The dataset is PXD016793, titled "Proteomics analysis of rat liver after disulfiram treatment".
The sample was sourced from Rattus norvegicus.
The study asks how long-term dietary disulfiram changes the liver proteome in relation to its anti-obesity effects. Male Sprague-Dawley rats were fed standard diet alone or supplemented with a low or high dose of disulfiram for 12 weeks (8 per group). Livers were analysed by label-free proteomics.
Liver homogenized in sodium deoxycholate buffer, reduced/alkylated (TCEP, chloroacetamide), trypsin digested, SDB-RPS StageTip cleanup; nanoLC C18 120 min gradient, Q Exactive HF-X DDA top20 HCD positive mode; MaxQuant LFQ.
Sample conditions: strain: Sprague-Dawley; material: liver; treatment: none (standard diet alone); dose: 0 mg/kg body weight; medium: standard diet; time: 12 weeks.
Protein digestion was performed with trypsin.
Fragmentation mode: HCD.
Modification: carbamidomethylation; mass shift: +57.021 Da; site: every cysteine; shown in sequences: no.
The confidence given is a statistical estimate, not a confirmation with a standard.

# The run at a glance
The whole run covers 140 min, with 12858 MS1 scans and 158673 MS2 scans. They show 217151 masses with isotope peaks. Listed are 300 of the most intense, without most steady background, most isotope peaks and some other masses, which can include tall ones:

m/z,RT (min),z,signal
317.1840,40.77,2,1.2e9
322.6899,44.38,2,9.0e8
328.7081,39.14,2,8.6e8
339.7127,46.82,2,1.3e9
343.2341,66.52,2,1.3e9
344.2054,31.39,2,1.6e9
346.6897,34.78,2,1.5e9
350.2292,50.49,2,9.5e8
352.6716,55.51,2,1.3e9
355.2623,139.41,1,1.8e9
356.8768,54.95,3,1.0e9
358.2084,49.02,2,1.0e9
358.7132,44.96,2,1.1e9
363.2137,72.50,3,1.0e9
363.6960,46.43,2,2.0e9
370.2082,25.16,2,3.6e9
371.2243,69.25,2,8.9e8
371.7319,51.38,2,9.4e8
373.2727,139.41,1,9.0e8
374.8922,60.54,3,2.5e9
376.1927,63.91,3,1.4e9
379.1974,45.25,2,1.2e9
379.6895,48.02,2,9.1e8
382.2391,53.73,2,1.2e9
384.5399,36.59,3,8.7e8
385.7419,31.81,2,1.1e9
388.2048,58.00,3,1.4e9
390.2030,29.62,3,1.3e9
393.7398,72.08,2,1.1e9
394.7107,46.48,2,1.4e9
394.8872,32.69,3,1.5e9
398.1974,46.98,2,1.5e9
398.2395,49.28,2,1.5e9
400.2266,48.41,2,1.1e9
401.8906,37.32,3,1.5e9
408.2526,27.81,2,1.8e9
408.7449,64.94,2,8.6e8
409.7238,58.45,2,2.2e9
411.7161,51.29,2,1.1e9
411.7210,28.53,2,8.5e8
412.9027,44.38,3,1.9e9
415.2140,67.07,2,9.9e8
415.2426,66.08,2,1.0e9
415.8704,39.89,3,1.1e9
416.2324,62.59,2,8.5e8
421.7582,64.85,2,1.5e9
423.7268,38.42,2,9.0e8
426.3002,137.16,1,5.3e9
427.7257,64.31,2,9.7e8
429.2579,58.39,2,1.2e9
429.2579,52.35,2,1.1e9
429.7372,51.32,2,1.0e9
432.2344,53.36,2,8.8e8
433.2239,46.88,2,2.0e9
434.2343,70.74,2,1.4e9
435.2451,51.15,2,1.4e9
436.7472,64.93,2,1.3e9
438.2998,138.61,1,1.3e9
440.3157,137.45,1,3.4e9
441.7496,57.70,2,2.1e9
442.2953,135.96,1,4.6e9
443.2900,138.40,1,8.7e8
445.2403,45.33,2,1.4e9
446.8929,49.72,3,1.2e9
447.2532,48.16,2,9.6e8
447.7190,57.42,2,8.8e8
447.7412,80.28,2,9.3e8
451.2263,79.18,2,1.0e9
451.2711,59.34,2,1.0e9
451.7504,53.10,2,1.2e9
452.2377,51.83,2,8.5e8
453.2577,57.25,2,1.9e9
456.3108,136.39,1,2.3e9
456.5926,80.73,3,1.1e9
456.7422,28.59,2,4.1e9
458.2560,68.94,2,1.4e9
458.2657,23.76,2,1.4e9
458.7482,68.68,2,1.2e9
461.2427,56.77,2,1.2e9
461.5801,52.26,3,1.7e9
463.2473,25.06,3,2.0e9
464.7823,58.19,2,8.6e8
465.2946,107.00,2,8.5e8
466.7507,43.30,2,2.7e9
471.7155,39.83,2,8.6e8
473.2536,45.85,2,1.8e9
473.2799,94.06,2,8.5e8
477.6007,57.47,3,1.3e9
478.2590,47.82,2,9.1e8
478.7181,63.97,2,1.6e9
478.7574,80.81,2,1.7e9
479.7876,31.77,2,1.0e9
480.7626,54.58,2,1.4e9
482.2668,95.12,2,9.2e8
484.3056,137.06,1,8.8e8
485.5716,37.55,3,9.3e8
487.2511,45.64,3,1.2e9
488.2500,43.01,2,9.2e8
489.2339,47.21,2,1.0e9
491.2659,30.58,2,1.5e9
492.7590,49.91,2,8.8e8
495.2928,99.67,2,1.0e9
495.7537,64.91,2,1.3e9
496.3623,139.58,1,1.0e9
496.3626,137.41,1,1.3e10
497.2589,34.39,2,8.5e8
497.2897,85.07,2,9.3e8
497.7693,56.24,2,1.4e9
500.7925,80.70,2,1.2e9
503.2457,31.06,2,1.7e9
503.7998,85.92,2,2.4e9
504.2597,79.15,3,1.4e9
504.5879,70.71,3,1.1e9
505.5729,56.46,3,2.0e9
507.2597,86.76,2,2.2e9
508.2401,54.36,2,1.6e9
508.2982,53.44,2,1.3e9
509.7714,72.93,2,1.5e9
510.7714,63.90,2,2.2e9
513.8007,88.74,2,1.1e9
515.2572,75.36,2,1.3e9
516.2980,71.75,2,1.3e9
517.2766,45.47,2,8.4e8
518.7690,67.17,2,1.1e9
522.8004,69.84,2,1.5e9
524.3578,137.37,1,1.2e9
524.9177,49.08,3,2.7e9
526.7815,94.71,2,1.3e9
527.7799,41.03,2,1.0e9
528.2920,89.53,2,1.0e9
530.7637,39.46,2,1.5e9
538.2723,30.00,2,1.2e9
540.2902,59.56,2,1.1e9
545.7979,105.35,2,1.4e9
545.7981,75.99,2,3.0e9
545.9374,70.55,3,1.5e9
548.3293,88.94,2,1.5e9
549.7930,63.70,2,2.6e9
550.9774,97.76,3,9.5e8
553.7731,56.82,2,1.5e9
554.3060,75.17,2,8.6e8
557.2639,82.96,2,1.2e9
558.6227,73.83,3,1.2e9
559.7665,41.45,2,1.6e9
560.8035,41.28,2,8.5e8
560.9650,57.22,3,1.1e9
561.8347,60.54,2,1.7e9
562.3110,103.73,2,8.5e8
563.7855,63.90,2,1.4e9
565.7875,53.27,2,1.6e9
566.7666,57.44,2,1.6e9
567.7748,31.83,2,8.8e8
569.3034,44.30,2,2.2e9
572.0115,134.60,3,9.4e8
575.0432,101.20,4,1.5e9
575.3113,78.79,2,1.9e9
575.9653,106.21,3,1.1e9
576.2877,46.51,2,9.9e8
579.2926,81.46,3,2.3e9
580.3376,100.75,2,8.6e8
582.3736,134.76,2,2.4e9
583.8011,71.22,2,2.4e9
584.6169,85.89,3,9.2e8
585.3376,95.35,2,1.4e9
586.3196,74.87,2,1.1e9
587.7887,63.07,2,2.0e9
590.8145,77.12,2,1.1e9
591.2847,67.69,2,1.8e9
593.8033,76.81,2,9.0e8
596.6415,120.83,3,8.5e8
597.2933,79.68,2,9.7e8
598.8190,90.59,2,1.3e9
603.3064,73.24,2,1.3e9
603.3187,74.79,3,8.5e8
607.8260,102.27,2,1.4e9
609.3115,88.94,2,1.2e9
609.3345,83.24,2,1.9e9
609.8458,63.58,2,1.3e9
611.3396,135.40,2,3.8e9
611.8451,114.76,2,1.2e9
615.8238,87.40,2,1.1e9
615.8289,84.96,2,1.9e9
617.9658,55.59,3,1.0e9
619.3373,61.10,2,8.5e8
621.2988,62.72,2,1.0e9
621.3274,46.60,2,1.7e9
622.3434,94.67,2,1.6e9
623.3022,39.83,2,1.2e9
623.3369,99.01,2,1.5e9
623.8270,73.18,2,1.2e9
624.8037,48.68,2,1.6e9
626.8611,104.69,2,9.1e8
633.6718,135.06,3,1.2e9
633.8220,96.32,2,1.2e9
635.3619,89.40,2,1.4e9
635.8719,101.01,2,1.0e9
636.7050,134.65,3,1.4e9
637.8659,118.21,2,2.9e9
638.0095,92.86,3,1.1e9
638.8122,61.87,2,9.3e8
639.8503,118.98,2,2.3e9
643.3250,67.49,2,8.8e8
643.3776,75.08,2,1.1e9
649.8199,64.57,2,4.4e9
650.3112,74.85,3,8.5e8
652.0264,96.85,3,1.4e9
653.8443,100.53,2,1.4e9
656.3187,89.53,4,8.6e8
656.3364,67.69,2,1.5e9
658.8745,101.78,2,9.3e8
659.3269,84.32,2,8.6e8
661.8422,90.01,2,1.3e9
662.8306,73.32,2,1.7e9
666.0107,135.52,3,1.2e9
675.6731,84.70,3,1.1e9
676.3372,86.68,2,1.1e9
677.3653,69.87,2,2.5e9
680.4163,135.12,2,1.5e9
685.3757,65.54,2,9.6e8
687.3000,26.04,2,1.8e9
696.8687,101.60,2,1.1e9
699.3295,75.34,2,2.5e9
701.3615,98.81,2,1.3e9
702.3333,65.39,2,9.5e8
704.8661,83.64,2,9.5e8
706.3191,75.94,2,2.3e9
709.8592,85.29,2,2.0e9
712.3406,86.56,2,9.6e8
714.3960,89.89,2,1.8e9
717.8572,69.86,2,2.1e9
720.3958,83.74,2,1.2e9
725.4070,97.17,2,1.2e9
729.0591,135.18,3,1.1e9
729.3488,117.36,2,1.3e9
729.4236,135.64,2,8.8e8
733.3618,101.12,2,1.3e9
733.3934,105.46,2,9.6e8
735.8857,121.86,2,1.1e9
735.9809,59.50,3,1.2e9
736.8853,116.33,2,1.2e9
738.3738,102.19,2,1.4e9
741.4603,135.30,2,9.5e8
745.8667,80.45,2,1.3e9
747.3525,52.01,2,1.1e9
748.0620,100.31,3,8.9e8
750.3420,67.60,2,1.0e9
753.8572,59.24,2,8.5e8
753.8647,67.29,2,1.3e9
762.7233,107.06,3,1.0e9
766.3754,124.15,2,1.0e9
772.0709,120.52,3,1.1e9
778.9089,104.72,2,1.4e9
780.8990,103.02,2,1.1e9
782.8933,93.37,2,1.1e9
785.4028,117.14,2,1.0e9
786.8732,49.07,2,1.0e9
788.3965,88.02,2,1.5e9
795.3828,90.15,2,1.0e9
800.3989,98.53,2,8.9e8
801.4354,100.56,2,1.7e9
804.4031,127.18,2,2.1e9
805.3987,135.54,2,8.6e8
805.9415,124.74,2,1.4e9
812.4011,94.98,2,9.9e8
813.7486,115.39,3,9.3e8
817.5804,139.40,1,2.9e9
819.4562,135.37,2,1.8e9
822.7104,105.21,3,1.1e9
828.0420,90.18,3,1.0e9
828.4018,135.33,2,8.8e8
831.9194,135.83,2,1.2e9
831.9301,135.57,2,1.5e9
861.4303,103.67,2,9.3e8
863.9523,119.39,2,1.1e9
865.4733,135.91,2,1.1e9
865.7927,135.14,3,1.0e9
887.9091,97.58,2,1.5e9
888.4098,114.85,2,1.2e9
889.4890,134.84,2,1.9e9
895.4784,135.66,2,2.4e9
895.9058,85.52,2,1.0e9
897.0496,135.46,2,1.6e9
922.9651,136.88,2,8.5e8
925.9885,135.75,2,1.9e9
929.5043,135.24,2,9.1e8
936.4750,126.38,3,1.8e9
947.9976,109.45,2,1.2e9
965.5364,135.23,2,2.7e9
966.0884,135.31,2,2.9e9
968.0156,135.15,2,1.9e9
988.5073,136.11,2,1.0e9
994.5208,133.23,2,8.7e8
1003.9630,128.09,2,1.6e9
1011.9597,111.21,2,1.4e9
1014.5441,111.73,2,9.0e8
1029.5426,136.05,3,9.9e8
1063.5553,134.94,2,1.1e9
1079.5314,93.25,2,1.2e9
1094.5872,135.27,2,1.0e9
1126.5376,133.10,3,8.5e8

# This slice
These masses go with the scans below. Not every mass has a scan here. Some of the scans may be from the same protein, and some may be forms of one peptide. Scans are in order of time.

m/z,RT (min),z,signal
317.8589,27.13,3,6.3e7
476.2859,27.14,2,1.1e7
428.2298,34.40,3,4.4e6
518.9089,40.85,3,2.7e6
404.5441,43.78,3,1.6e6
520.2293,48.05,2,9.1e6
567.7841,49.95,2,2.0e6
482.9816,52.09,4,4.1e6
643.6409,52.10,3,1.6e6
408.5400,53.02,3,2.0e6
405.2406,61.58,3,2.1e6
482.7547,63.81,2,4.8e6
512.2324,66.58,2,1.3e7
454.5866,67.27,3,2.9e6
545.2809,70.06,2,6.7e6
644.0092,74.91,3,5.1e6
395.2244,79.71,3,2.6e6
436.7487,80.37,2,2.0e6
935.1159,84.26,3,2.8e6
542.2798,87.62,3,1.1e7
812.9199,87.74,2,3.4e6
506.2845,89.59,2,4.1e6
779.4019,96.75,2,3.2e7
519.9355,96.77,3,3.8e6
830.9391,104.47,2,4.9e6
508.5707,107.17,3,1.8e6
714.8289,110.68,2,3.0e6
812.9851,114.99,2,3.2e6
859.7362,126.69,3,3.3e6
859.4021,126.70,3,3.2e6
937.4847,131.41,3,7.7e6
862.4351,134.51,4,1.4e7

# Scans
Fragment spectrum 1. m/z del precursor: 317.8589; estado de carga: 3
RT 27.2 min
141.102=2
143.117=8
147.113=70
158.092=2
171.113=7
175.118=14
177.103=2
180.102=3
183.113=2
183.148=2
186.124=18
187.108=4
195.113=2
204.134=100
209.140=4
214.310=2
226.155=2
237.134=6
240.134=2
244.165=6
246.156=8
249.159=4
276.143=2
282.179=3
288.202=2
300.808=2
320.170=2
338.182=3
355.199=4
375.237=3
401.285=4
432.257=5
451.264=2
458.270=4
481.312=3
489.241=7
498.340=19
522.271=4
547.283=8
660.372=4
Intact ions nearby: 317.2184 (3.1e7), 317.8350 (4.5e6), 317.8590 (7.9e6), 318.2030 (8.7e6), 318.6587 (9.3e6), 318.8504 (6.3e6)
Proposed peptide: HVTLKEPK [confident, 98%]
Source protein: Beta-2-microglobulin (B2m, P07151)
Ion assignments:
147.113	y1
244.165	y2
187.108	y3^2
237.134	b2
338.182	b3
451.264	b4
226.155	y2-18
355.199	y3-18
320.170	b3-18
209.140	a2

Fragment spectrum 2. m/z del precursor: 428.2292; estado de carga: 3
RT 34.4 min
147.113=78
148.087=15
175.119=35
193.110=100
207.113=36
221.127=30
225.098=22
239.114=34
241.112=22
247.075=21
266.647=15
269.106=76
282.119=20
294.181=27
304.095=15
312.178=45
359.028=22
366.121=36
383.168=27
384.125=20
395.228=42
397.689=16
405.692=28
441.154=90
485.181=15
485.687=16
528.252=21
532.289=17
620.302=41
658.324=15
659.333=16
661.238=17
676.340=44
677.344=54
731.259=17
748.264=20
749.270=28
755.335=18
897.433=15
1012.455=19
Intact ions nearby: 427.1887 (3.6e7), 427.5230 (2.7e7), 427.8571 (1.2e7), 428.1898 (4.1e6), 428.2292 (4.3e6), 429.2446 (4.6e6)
Proposed peptide: VKEGLEVTDHR [probable, 90%]
Source protein: acetyl-CoA carboxylase (Acacb, A0A0G2K1F2)
Ion assignments:
175.119	y1
312.178	y2
528.252	y4

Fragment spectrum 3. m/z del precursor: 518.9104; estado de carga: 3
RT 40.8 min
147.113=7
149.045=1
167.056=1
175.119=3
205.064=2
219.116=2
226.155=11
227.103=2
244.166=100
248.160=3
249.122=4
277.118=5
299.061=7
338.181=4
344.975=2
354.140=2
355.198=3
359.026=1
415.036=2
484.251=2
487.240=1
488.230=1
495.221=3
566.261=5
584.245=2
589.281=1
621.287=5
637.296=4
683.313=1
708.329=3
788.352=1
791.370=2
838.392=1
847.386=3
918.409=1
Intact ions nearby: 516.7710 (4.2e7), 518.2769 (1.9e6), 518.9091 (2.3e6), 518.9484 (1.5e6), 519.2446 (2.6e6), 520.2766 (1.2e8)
Proposed peptide: KFSEEPEAAASCTK [confident, 99%]
Source protein: Nucleolar protein 56 (Nop56, F7FCF9)
Ion assignments:
147.113	y1
248.160	y2
495.221	y4
566.261	y5
637.296	y6
708.329	y7
621.287	b5
847.386	b7
918.409	b8

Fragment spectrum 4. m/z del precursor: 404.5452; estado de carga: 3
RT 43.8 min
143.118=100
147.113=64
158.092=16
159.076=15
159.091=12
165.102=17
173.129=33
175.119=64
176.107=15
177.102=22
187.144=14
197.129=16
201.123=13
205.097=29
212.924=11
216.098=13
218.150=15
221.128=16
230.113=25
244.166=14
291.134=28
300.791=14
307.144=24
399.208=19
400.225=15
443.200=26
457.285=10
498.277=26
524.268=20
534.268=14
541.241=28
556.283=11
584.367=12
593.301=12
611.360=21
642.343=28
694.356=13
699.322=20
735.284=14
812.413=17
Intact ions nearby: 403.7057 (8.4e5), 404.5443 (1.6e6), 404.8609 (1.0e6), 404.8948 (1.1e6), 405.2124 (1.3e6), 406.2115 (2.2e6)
Proposed peptide: no peptide assigned

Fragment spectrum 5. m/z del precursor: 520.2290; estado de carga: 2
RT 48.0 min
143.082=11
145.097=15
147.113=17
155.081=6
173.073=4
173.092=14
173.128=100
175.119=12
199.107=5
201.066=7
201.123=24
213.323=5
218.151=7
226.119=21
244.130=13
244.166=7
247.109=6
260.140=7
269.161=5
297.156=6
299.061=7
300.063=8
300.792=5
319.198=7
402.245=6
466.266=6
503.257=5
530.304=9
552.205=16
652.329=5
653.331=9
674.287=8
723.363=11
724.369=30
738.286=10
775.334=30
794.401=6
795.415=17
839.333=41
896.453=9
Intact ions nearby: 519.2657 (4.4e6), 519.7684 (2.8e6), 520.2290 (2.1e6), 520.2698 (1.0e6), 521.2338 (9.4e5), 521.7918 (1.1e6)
Proposed peptide: TVTWDRDM[Oxidation] [probable, 90%]
Source protein: Beta-2-microglobulin (B2m, P07151)
Ion assignments:
552.205	y4
738.286	y5
839.333	y6
201.123	b2
674.287	y5-64
775.334	y6-64
173.128	a2
Apparently also in the isolation window: AATAAADFTAK (2+, m/z 519.27): b2 143.082, y1 147.113, y2 218.151, b3 244.130, y3 319.198, y4 466.266, y6 652.329, y7 723.363, y8 794.401

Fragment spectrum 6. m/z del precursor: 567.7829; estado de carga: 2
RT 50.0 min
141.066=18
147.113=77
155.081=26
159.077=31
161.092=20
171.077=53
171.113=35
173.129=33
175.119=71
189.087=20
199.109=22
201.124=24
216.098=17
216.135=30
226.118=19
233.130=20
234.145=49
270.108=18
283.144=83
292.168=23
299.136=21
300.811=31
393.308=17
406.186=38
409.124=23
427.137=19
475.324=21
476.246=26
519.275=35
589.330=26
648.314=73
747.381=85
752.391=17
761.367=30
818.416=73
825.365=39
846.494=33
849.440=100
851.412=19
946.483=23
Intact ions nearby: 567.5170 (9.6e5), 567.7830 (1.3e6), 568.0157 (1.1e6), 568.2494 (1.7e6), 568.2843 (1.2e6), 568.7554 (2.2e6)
Proposed peptide: STQAVELACR [confident, 99%]
Source protein: Ataxin-10 (Atxn10, Q9ER24)
Ion assignments:
175.119	y1
406.186	y3
519.275	y4
648.314	y5
747.381	y6
818.416	y7
946.483	y8
189.087	b2
171.077	b2-18
299.136	b3-18
161.092	a2

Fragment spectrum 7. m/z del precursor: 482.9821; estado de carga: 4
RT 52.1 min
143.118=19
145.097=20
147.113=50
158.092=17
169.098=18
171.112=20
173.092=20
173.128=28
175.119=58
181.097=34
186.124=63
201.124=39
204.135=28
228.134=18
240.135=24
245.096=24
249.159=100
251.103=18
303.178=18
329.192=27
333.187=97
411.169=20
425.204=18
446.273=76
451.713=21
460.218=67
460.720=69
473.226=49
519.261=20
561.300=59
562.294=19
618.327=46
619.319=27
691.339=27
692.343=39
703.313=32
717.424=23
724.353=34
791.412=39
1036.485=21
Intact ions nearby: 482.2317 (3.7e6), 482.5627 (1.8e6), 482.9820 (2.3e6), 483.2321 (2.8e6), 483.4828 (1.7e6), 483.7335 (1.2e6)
Proposed peptide: YLNVEHHFQQAHYDK [probable, 90%]
Source protein: acetyl-CoA carboxylase (Acacb, A0A0G2K1F2)
Ion assignments:
147.113	y1
425.204	y3
1036.485	y8
619.319	b5
249.159	a2

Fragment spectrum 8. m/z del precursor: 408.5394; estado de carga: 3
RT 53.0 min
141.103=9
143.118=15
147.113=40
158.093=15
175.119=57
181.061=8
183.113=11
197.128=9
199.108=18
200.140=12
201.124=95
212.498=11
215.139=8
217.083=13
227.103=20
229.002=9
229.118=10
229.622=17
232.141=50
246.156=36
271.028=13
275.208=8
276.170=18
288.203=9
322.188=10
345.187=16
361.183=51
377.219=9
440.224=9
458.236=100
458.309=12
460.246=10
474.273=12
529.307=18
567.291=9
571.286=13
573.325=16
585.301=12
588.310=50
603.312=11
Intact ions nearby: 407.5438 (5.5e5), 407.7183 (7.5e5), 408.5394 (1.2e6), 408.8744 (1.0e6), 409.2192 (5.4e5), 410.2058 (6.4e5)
Proposed peptide: FKTPEYPEGR [confident, 99%]
Source protein: acetyl-CoA carboxylase (Acacb, A0A0G2K1F2)
Ion assignments:
175.119	y1
232.141	y2
361.183	y3
458.236	y4
229.622	y4^2
276.170	b2
377.219	b3
474.273	b4
603.312	b5
158.093	y1-17
440.224	y4-18
585.301	b5-18
199.108	int(TP)
227.103	int(PE)

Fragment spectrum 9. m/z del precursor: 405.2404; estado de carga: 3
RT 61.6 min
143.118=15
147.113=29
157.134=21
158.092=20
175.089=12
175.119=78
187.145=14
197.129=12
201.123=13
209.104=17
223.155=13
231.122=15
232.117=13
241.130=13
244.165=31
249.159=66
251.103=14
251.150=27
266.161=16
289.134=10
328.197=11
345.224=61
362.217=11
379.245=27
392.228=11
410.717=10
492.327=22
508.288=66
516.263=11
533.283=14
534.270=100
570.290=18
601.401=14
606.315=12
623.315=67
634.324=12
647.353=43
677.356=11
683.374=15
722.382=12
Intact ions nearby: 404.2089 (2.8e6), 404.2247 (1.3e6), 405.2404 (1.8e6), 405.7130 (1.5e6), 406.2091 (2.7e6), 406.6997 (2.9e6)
Proposed peptide: KHILVDYGLR [confident, 99%]
Source protein: acetyl-CoA carboxylase (Acacb, A0A0G2K1F2)
Ion assignments:
175.119	y1
345.224	y3
508.288	y4
623.315	y5
722.382	y6
266.161	b2
379.245	b3
492.327	b4
158.092	y1-17
328.197	y3-17
362.217	b3-17

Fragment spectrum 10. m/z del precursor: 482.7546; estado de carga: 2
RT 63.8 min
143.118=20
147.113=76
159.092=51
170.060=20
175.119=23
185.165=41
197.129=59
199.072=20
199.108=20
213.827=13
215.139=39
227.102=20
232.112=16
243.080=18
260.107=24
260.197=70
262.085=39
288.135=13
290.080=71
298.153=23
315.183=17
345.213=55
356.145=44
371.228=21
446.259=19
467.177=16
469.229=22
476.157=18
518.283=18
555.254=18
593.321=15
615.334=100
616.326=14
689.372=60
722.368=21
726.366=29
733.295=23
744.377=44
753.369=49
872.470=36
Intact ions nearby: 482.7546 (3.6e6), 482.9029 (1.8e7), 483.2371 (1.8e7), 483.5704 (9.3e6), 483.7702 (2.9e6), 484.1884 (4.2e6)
Proposed peptide: EIEFTPTK [confident, 99%]
Source protein: acetyl-CoA carboxylase (Acacb, A0A0G2K1F2)
Ion assignments:
147.113	y1
345.213	y3
446.259	y4
593.321	y5
722.368	y6
215.139	a2
Apparently also in the isolation window: VCEWKEPEELK (3+, m/z 482.90): b2 260.107, y2 260.197, y4 518.283, y5 615.334, y6 744.377, y7 872.470

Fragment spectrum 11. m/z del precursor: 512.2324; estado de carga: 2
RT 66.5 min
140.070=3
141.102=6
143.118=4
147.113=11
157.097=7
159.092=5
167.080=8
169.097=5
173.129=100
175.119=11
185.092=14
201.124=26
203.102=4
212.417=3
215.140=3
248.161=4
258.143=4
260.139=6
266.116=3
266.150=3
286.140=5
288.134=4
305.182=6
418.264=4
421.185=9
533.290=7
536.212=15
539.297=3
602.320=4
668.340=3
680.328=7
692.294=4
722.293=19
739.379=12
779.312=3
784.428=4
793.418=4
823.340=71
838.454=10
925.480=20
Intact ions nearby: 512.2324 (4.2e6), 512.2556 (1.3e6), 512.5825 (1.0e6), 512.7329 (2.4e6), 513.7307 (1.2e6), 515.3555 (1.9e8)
Relative to scan 5, the neutral mass is about 15.99 Da lighter. Shared peaks include scan 5's b2. Shifted by that mass: that scan's y4 to 536.212, y5 to 722.293, y6 to 823.340.
Proposed peptide: TVTWDRDM [confident, 98%]
Source protein: Beta-2-microglobulin (B2m, P07151)
Ion assignments:
421.185	y3
536.212	y4
722.293	y5
823.340	y6
201.124	b2
173.129	a2
260.139	int(TW-28)
288.134	int(TW)
159.092	imm W

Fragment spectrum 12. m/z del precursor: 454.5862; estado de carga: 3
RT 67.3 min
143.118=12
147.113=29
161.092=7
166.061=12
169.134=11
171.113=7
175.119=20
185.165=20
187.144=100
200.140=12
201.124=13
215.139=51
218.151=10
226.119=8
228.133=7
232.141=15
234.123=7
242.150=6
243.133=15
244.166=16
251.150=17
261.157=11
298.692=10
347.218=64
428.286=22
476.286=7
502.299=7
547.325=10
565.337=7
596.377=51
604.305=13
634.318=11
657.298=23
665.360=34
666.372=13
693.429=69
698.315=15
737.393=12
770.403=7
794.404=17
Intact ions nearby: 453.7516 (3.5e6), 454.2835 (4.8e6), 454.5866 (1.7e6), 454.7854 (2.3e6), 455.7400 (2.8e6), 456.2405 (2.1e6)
Proposed peptide: LEDIYRPTINK [probable, 90%]
Source protein: WD repeat-containing protein 91 (Wdr91, B2RYI0)
Ion assignments:
147.113	y1
261.157	y2
243.133	b2
634.318	b5
215.139	a2

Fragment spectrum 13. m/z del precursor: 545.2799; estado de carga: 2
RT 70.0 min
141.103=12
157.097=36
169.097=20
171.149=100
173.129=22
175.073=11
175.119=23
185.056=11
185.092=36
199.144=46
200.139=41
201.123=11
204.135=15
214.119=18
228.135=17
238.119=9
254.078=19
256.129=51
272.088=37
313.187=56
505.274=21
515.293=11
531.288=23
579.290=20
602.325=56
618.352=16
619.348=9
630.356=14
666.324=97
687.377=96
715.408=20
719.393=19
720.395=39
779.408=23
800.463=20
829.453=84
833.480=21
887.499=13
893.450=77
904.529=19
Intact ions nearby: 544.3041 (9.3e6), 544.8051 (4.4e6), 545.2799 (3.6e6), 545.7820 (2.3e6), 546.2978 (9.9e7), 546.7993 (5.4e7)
Proposed peptide: DSSLGVENLR [confident, 99%]
Source protein: acetyl-CoA carboxylase (Acacb, A0A0G2K1F2)
Ion assignments:
175.119	y1
531.288	y4
630.356	y5
687.377	y6
800.463	y7
887.499	y8
185.056	b2-18
272.088	b3-18
175.073	a2

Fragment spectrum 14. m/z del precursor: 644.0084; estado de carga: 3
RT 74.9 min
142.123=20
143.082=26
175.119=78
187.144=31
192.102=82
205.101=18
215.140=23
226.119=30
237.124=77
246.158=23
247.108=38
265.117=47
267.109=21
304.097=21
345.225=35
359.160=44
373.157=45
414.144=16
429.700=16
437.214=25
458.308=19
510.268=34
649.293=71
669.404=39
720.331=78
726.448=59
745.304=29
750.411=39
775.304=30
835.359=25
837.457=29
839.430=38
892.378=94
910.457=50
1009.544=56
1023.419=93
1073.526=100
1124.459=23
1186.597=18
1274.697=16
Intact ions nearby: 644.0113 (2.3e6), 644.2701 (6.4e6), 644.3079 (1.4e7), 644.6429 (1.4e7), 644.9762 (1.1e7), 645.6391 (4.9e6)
Proposed peptide: LTSEPQTEDKEALVTIR [probable, 90%]
Source protein: Ataxin-10 (Atxn10, Q9ER24)
Ion assignments:
175.119	y1
1274.697	y11
750.411	y13^2
215.140	b2
187.144	a2
Apparently also in the isolation window: YTMGDAPDFDR (2+, m/z 644.27): b2 265.117, y3 437.214, y5 649.293, y6 720.331, y7 835.359, y8 892.378, y9 1023.419

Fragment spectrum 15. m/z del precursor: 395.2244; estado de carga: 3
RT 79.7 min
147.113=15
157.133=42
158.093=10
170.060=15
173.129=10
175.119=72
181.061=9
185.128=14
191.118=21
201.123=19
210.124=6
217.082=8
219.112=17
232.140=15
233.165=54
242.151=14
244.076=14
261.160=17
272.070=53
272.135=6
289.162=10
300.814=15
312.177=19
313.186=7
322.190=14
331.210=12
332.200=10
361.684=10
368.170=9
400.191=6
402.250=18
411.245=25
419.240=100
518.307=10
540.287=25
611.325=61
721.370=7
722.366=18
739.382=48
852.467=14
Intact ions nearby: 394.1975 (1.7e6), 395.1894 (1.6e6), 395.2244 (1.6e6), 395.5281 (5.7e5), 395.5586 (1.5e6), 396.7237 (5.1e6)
Proposed peptide: LFALQAEVHR [confident, 99%]
Source protein: WD repeat-containing protein 91 (Wdr91, B2RYI0)
Ion assignments:
175.119	y1
312.177	y2
411.245	y3
540.287	y4
611.325	y5
739.382	y6
852.467	y7
261.160	b2
332.200	b3
158.093	y1-17
721.370	y6-18
361.684	y6-17^2
233.165	a2
157.133	int(AL-28)
185.128	int(AL)
191.118	int(FA-28)
219.112	int(FA)
242.151	int(LQ)
313.186	int(ALQ)

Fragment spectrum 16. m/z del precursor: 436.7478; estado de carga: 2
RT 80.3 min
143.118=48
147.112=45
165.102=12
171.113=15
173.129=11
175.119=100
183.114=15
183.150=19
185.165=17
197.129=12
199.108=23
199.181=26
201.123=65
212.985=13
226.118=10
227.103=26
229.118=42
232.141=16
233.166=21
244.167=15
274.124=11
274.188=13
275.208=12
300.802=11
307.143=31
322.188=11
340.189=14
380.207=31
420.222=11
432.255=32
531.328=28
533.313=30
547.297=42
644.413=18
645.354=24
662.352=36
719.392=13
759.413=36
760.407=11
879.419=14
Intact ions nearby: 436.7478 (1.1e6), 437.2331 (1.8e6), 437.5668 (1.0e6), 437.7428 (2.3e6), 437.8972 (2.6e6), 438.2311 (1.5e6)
Proposed peptide: LPELLCK [probable, 95%]
Source protein: acetyl-CoA carboxylase (Acacb, A0A0G2K1F2)
Ion assignments:
147.112	y1
307.143	y2
420.222	y3
533.313	y4
662.352	y5
759.413	y6
380.207	y6^2
340.189	b3
183.150	a2

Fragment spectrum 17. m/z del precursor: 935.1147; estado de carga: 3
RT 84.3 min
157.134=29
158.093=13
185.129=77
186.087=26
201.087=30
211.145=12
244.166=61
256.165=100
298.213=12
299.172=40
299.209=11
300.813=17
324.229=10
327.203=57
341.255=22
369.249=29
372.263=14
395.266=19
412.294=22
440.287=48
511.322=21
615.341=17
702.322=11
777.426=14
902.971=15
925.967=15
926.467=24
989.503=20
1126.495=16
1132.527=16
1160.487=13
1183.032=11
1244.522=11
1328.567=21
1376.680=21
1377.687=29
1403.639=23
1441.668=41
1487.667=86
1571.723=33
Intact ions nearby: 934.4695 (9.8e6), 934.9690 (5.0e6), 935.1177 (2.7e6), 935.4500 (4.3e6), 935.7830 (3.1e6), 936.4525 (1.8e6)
Proposed peptide: LAALALASSENSSTPEECEEVNEKPK [probable, 90%]
Source protein: Nucleolar protein 56 (Nop56, F7FCF9)
Ion assignments:
244.166	y2
372.263	y3
615.341	y5
1132.527	y9
1487.667	y12
185.129	b2
256.165	b3
369.249	b4
440.287	b5
299.172	y5-18^2
157.134	a2
341.255	a4
412.294	a5
298.213	int(LAL)
327.203	int(AALA)

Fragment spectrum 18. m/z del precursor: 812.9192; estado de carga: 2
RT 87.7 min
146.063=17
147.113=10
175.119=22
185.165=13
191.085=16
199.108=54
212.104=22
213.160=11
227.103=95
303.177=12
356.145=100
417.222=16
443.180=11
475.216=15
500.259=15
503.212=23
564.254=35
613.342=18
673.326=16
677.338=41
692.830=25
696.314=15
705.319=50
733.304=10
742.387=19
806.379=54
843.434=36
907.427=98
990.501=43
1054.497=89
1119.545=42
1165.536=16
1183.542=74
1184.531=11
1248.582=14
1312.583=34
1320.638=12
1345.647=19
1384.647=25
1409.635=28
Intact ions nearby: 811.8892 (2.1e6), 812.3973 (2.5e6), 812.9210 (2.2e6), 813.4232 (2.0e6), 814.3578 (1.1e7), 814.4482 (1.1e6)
Proposed peptide: KIPNIEM[Oxidation]SDLSFSK [possible, 60%]; alternatively M[Oxidation]TQRSSVTIKSGGTR [unlikely, 10%]
Different peptides fit this precursor.
Source protein: Beta-2-microglobulin (B2m, P07151), if the peptide is right
Ion assignments for the first candidate:
147.113	y1

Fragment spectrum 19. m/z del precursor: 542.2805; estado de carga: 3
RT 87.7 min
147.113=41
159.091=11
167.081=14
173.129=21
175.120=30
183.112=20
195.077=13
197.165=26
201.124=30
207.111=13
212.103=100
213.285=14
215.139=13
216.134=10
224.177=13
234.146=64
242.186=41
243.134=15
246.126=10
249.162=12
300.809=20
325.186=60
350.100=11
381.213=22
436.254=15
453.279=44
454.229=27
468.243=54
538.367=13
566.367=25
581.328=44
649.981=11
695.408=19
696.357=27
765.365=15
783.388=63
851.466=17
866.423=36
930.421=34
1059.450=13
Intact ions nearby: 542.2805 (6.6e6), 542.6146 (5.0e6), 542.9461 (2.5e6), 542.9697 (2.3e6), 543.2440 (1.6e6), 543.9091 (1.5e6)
Proposed peptide: KIPNIEM[Oxidation]SDLSFSK [confident, 99%]
Source protein: Beta-2-microglobulin (B2m, P07151)
Ion assignments:
147.113	y1
234.146	y2
381.213	y3
468.243	y4
581.328	y5
696.357	y6
783.388	y7
930.421	y8
242.186	b2
453.279	b4
566.367	b5
695.408	b6
216.134	y2-18
866.423	y8-64
224.177	b2-18
436.254	b4-17
538.367	a5
173.129	int(LS-28)
183.112	int(LS-18)
201.124	int(LS)
212.103	int(PN)
215.139	int(IE-28)
243.134	int(IE)
325.186	int(IPN)
350.100	int(M[Oxidation]SD)
454.229	int(PNIE)

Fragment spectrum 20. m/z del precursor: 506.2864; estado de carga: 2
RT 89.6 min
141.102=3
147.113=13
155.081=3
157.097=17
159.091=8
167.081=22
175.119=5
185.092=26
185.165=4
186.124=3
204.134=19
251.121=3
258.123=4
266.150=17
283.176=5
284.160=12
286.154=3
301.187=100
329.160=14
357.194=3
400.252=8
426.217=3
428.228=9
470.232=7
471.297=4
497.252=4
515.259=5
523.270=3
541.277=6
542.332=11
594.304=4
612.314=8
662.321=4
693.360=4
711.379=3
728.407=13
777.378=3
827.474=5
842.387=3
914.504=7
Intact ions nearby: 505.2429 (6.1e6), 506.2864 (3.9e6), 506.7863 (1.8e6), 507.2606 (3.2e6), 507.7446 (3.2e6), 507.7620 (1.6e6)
Proposed peptide: no reliable match

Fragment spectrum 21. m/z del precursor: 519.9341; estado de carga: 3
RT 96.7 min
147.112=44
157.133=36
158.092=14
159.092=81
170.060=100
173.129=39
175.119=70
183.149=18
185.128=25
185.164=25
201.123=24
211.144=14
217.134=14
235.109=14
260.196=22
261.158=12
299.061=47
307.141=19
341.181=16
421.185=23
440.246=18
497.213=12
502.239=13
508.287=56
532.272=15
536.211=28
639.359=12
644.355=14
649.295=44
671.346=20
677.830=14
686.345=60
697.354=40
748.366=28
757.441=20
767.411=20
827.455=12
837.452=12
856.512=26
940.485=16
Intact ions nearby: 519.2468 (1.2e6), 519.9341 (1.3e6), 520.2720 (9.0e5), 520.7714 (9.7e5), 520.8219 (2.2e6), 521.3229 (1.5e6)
Proposed peptide: TPAAVQELVLDNCK [confident, 99%]
Source protein: Acidic leucine-rich nuclear phosphoprotein 32 family member B (Anp32b, Q9EST6)
Ion assignments:
147.112	y1
307.141	y2
421.185	y3
536.211	y4
649.295	y5
748.366	y6
341.181	b4
440.246	b5
697.354	b7
671.346	y12-18^2

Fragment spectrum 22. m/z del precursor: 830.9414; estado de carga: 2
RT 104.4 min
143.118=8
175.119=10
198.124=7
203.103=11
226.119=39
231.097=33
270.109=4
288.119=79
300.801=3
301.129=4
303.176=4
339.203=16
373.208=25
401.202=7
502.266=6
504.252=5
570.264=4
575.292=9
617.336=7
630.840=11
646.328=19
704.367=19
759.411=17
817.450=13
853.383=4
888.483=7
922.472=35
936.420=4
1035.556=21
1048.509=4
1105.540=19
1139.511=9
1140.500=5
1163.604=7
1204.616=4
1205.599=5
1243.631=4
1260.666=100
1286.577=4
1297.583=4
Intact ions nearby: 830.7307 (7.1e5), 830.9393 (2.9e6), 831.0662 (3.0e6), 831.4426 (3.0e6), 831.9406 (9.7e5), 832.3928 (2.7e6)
Proposed peptide: TEGIPQIYLAANSGAR [probable, 90%]
Source protein: acetyl-CoA carboxylase (Acacb, A0A0G2K1F2)
Ion assignments:
175.119	y1
303.176	y3
504.252	y5
575.292	y6
646.328	y7
759.411	y8
922.472	y9
1035.556	y10
1260.666	y12
630.840	y12^2
231.097	b2
288.119	b3
401.202	b4
1243.631	y12-17
270.109	b3-18
203.103	a2
373.208	a4
198.124	int(PQ-28)
226.119	int(PQ)
339.203	int(IPQ)
502.266	int(PQIY)

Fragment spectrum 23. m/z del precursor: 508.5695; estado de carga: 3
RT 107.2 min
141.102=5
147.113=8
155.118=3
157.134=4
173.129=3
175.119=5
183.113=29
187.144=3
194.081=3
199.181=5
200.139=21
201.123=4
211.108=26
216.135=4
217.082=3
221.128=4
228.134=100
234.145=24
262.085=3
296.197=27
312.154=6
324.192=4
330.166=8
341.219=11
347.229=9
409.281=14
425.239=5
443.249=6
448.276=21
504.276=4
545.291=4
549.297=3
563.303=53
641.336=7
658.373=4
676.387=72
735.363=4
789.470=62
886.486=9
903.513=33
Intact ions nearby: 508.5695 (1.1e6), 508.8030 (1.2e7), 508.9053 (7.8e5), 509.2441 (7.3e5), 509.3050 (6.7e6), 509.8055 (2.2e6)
Proposed peptide: TCMTEFLHSLER [probable, 90%]
Source protein: acetyl-CoA carboxylase (Acacb, A0A0G2K1F2)
Ion assignments:
175.119	y1
504.276	y4
641.336	y5
262.085	b2
Apparently also in the isolation window: LNILDTLSK (2+, m/z 508.80): y1 147.113, b2 228.134, y2 234.145, b3 341.219, y3 347.229, y4 448.276, y5 563.303, y6 676.387, y7 789.470, y8 903.513

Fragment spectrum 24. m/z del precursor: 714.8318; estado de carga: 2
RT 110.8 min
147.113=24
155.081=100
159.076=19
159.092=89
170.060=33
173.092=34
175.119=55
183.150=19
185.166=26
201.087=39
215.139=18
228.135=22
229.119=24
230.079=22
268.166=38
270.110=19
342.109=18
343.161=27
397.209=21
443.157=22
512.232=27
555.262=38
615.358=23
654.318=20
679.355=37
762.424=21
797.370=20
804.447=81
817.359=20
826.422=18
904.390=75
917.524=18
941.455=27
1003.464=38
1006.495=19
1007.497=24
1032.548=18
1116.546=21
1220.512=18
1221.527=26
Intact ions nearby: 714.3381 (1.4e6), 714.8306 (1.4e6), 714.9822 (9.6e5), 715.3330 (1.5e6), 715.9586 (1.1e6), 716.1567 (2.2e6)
Proposed peptide: AESAEDFPM[Oxidation]LFR [probable, 90%]
Source protein: acetyl-CoA carboxylase (Acacb, A0A0G2K1F2)
Ion assignments:
175.119	y1
679.355	y5
826.422	y6
941.455	y7
201.087	b2
615.358	y5-64
762.424	y6-64
1006.495	y8-64
270.110	b3-18
173.092	a2
1007.497	y8-64 isotope
Apparently also in the isolation window: WGDEVEYM[Oxidation]LVSFDHENR (3+, m/z 714.65): y4 555.262, y6 817.359, y7 904.390, y8 1003.464, y9 1116.546

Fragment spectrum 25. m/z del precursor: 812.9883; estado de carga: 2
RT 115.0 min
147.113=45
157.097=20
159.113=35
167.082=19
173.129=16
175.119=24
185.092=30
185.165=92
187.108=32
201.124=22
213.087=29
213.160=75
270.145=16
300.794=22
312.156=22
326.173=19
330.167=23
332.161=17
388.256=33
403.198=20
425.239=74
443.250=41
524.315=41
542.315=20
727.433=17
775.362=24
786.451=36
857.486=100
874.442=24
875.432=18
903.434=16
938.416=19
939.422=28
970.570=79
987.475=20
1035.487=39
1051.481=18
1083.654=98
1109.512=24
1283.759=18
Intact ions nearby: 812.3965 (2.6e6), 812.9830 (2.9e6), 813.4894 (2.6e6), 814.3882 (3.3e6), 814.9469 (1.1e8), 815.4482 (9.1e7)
Proposed peptide: VIETVLIANNGIAAVK [confident, 99%]
Source protein: acetyl-CoA carboxylase (Acacb, A0A0G2K1F2)
Ion assignments:
147.113	y1
388.256	y4
786.451	y8
857.486	y9
970.570	y10
1083.654	y11
1283.759	y13
213.160	b2
443.250	b4
542.315	b5
425.239	b4-18
524.315	b5-18
185.165	a2
173.129	int(TV-28)
201.124	int(TV)
312.156	int(ETV-18)
330.167	int(ETV)

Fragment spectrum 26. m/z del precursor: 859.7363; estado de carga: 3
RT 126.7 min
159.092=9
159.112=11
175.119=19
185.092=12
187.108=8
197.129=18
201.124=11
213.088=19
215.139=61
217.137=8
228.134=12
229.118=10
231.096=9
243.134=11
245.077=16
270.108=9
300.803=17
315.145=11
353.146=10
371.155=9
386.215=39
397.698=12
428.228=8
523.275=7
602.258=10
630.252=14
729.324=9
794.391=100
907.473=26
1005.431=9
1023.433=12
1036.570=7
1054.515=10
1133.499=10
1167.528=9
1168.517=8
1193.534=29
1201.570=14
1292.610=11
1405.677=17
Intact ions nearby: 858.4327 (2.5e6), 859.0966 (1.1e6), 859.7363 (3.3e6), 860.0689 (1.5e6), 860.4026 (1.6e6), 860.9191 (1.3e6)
Proposed peptide: ELPDGTCVVEFQFM[Oxidation]LPSSHPNR isolated at M+1 [probable, 90%]
Source protein: acetyl-CoA carboxylase (Acacb, A0A0G2K1F2)
Ion assignments:
175.119	y1
386.215	y3
523.275	y4
794.391	y7
397.698	y7^2
907.473	y8
1054.515	y9
1201.570	y10
1167.528	y20^2
243.134	b2
215.139	a2
185.092	int(PS)
201.124	int(VE-28)
213.088	int(PD)
229.118	int(VE)
270.108	int(PDG)
371.155	int(PDGT)
630.252	int(PDGTCV)

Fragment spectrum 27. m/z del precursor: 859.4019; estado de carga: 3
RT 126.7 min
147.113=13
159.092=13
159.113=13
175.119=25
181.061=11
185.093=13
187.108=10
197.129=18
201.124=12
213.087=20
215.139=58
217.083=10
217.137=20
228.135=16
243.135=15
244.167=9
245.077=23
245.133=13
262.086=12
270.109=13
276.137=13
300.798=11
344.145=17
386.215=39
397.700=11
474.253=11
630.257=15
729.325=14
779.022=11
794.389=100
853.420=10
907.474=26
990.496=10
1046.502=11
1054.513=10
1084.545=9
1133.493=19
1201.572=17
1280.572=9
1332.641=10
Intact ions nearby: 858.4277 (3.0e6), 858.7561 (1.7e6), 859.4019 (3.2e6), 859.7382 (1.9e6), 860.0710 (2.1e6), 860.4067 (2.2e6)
Proposed peptide: ELPDGTCVVEFQFM[Oxidation]LPSSHPNR [probable, 90%]
Source protein: acetyl-CoA carboxylase (Acacb, A0A0G2K1F2)
Ion assignments:
175.119	y1
386.215	y3
794.389	y7
397.700	y7^2
907.474	y8
1054.513	y9
1201.572	y10
243.135	b2
215.139	a2
185.093	int(PS)
213.087	int(PD)
262.086	int(TC)
270.109	int(PDG)
276.137	int(FQ)
630.257	int(PDGTCV)

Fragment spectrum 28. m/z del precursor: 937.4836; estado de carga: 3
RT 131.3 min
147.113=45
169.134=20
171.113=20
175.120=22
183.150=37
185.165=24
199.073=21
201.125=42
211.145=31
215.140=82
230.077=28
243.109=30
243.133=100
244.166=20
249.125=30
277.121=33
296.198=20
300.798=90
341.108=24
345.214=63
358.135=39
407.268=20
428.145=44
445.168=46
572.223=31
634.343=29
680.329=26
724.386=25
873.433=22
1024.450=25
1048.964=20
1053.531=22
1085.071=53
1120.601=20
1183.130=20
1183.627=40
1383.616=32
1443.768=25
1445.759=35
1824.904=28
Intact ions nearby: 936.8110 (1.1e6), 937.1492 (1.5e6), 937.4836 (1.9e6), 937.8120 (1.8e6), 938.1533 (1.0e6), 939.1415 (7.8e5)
Proposed peptide: DNQSPVPIITPSDPIDREIEFTPTK isolated at M+1 [probable, 90%]
Source protein: acetyl-CoA carboxylase (Acacb, A0A0G2K1F2)
Ion assignments:
147.113	y1
345.214	y3
1120.601	y9
1445.759	y12
1085.071	y19^2
1183.130	y21^2
230.077	b2
358.135	b3
445.168	b4
341.108	b3-17
428.145	b4-17
407.268	int(PVPI)
1183.627	y21^2 isotope

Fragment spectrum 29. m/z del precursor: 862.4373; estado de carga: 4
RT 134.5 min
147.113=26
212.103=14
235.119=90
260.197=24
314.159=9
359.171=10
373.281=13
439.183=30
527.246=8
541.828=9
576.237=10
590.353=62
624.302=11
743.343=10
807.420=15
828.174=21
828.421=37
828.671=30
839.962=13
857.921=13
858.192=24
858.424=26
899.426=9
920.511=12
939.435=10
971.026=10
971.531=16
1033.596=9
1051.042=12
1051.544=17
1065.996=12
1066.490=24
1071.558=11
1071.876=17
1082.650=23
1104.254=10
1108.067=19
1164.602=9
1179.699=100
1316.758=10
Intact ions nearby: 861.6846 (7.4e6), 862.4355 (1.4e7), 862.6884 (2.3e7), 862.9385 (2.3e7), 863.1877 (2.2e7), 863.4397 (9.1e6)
Proposed peptide: HPPEN[Deamidated]GKPNFLNCYVSQFHPPQIEIELLK [probable, 95%]
Source protein: Beta-2-microglobulin (B2m, P07151)
Ion assignments:
147.113	y1
260.197	y2
373.281	y3
1082.650	y9
541.828	y9^2
1179.699	y10
590.353	y10^2
1316.758	y11
839.962	y14^2
971.026	y16^2
1051.042	y17^2
1108.067	y18^2
1164.602	y19^2
828.174	y28^4
235.119	b2
576.237	b5
1065.996	b18^2
314.159	b3-18
743.343	b7-18
212.103	int(PN)
359.171	int(PNF)
439.183	int(PPEN[Deamidated])
527.246	int(PEN[Deamidated]GK)
624.302	int(PPEN[Deamidated]GK)
828.421	y28^4 isotope
828.671	y28^4 2nd isotope
971.531	y16^2 isotope
1051.544	y17^2 isotope
1066.490	b18^2 isotope

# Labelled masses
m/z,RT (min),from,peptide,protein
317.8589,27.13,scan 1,HVTLKEPK,B2m
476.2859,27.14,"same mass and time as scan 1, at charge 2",HVTLKEPK,B2m
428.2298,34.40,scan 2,VKEGLEVTDHR,Acacb
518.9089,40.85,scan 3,KFSEEPEAAASCTK,Nop56
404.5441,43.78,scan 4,no label,-
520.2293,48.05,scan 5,TVTWDRDM[Oxidation],B2m
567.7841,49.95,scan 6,STQAVELACR,Atxn10
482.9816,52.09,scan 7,YLNVEHHFQQAHYDK,Acacb
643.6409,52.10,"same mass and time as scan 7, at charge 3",YLNVEHHFQQAHYDK,Acacb
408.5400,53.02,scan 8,FKTPEYPEGR,Acacb
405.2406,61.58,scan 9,KHILVDYGLR,Acacb
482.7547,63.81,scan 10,EIEFTPTK,Acacb
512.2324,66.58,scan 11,TVTWDRDM,B2m
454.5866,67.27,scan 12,LEDIYRPTINK,Wdr91
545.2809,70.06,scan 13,DSSLGVENLR,Acacb
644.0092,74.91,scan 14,LTSEPQTEDKEALVTIR,Atxn10
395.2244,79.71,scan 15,LFALQAEVHR,Wdr91
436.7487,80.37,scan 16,LPELLCK,Acacb
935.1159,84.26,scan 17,LAALALASSENSSTPEECEEVNEKPK,Nop56
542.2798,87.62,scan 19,KIPNIEM[Oxidation]SDLSFSK,B2m
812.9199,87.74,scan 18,KIPNIEM[Oxidation]SDLSFSK (uncertain),"B2m, if the peptide is right"
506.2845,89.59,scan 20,no label,-
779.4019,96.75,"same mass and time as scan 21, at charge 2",TPAAVQELVLDNCK,Anp32b
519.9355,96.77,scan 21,TPAAVQELVLDNCK,Anp32b
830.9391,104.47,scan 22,TEGIPQIYLAANSGAR,Acacb
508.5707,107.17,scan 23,TCMTEFLHSLER,Acacb
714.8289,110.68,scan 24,AESAEDFPM[Oxidation]LFR,Acacb
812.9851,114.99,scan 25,VIETVLIANNGIAAVK,Acacb
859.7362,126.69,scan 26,ELPDGTCVVEFQFM[Oxidation]LPSSHPNR isolated at M+1,Acacb
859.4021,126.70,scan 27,ELPDGTCVVEFQFM[Oxidation]LPSSHPNR,Acacb
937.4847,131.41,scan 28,DNQSPVPIITPSDPIDREIEFTPTK isolated at M+1,Acacb
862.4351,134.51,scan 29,HPPEN[Deamidated]GKPNFLNCYVSQFHPPQIEIELLK,B2m

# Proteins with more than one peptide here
- Scans 1, 5, 11, 19 and 29: 4 peptides of Beta-2-microglobulin (B2m, P07151). These scans cover residues 33-61, 65-78 and 104-119 of its 119 residues. Scan 18 may belong here too.
- Scans 2, 7, 8, 9, 10, 13, 16, 22, 23, 24, 25, 26, 27 and 28: 13 peptides of acetyl-CoA carboxylase (Acacb, A0A0G2K1F2). These scans cover residues 256-271, 357-363, 464-475, 786-797, 1155-1169, 1331-1352, 1475-1484, 1554-1564, 1802-1811, 1844-1859, 1925-1934 and 2041-2065 of its 2483 residues.
- Scans 3 and 17: 2 peptides of Nucleolar protein 56 (Nop56, F7FCF9). These scans cover residues 454-479 and 559-572 of its 588 residues.
- Scans 6 and 14: 2 peptides of Ataxin-10 (Atxn10, Q9ER24). These scans cover residues 57-66 and 289-305 of its 475 residues.
- Scans 12 and 15: 2 peptides of WD repeat-containing protein 91 (Wdr91, B2RYI0). These scans cover residues 76-86 and 199-208 of its 747 residues.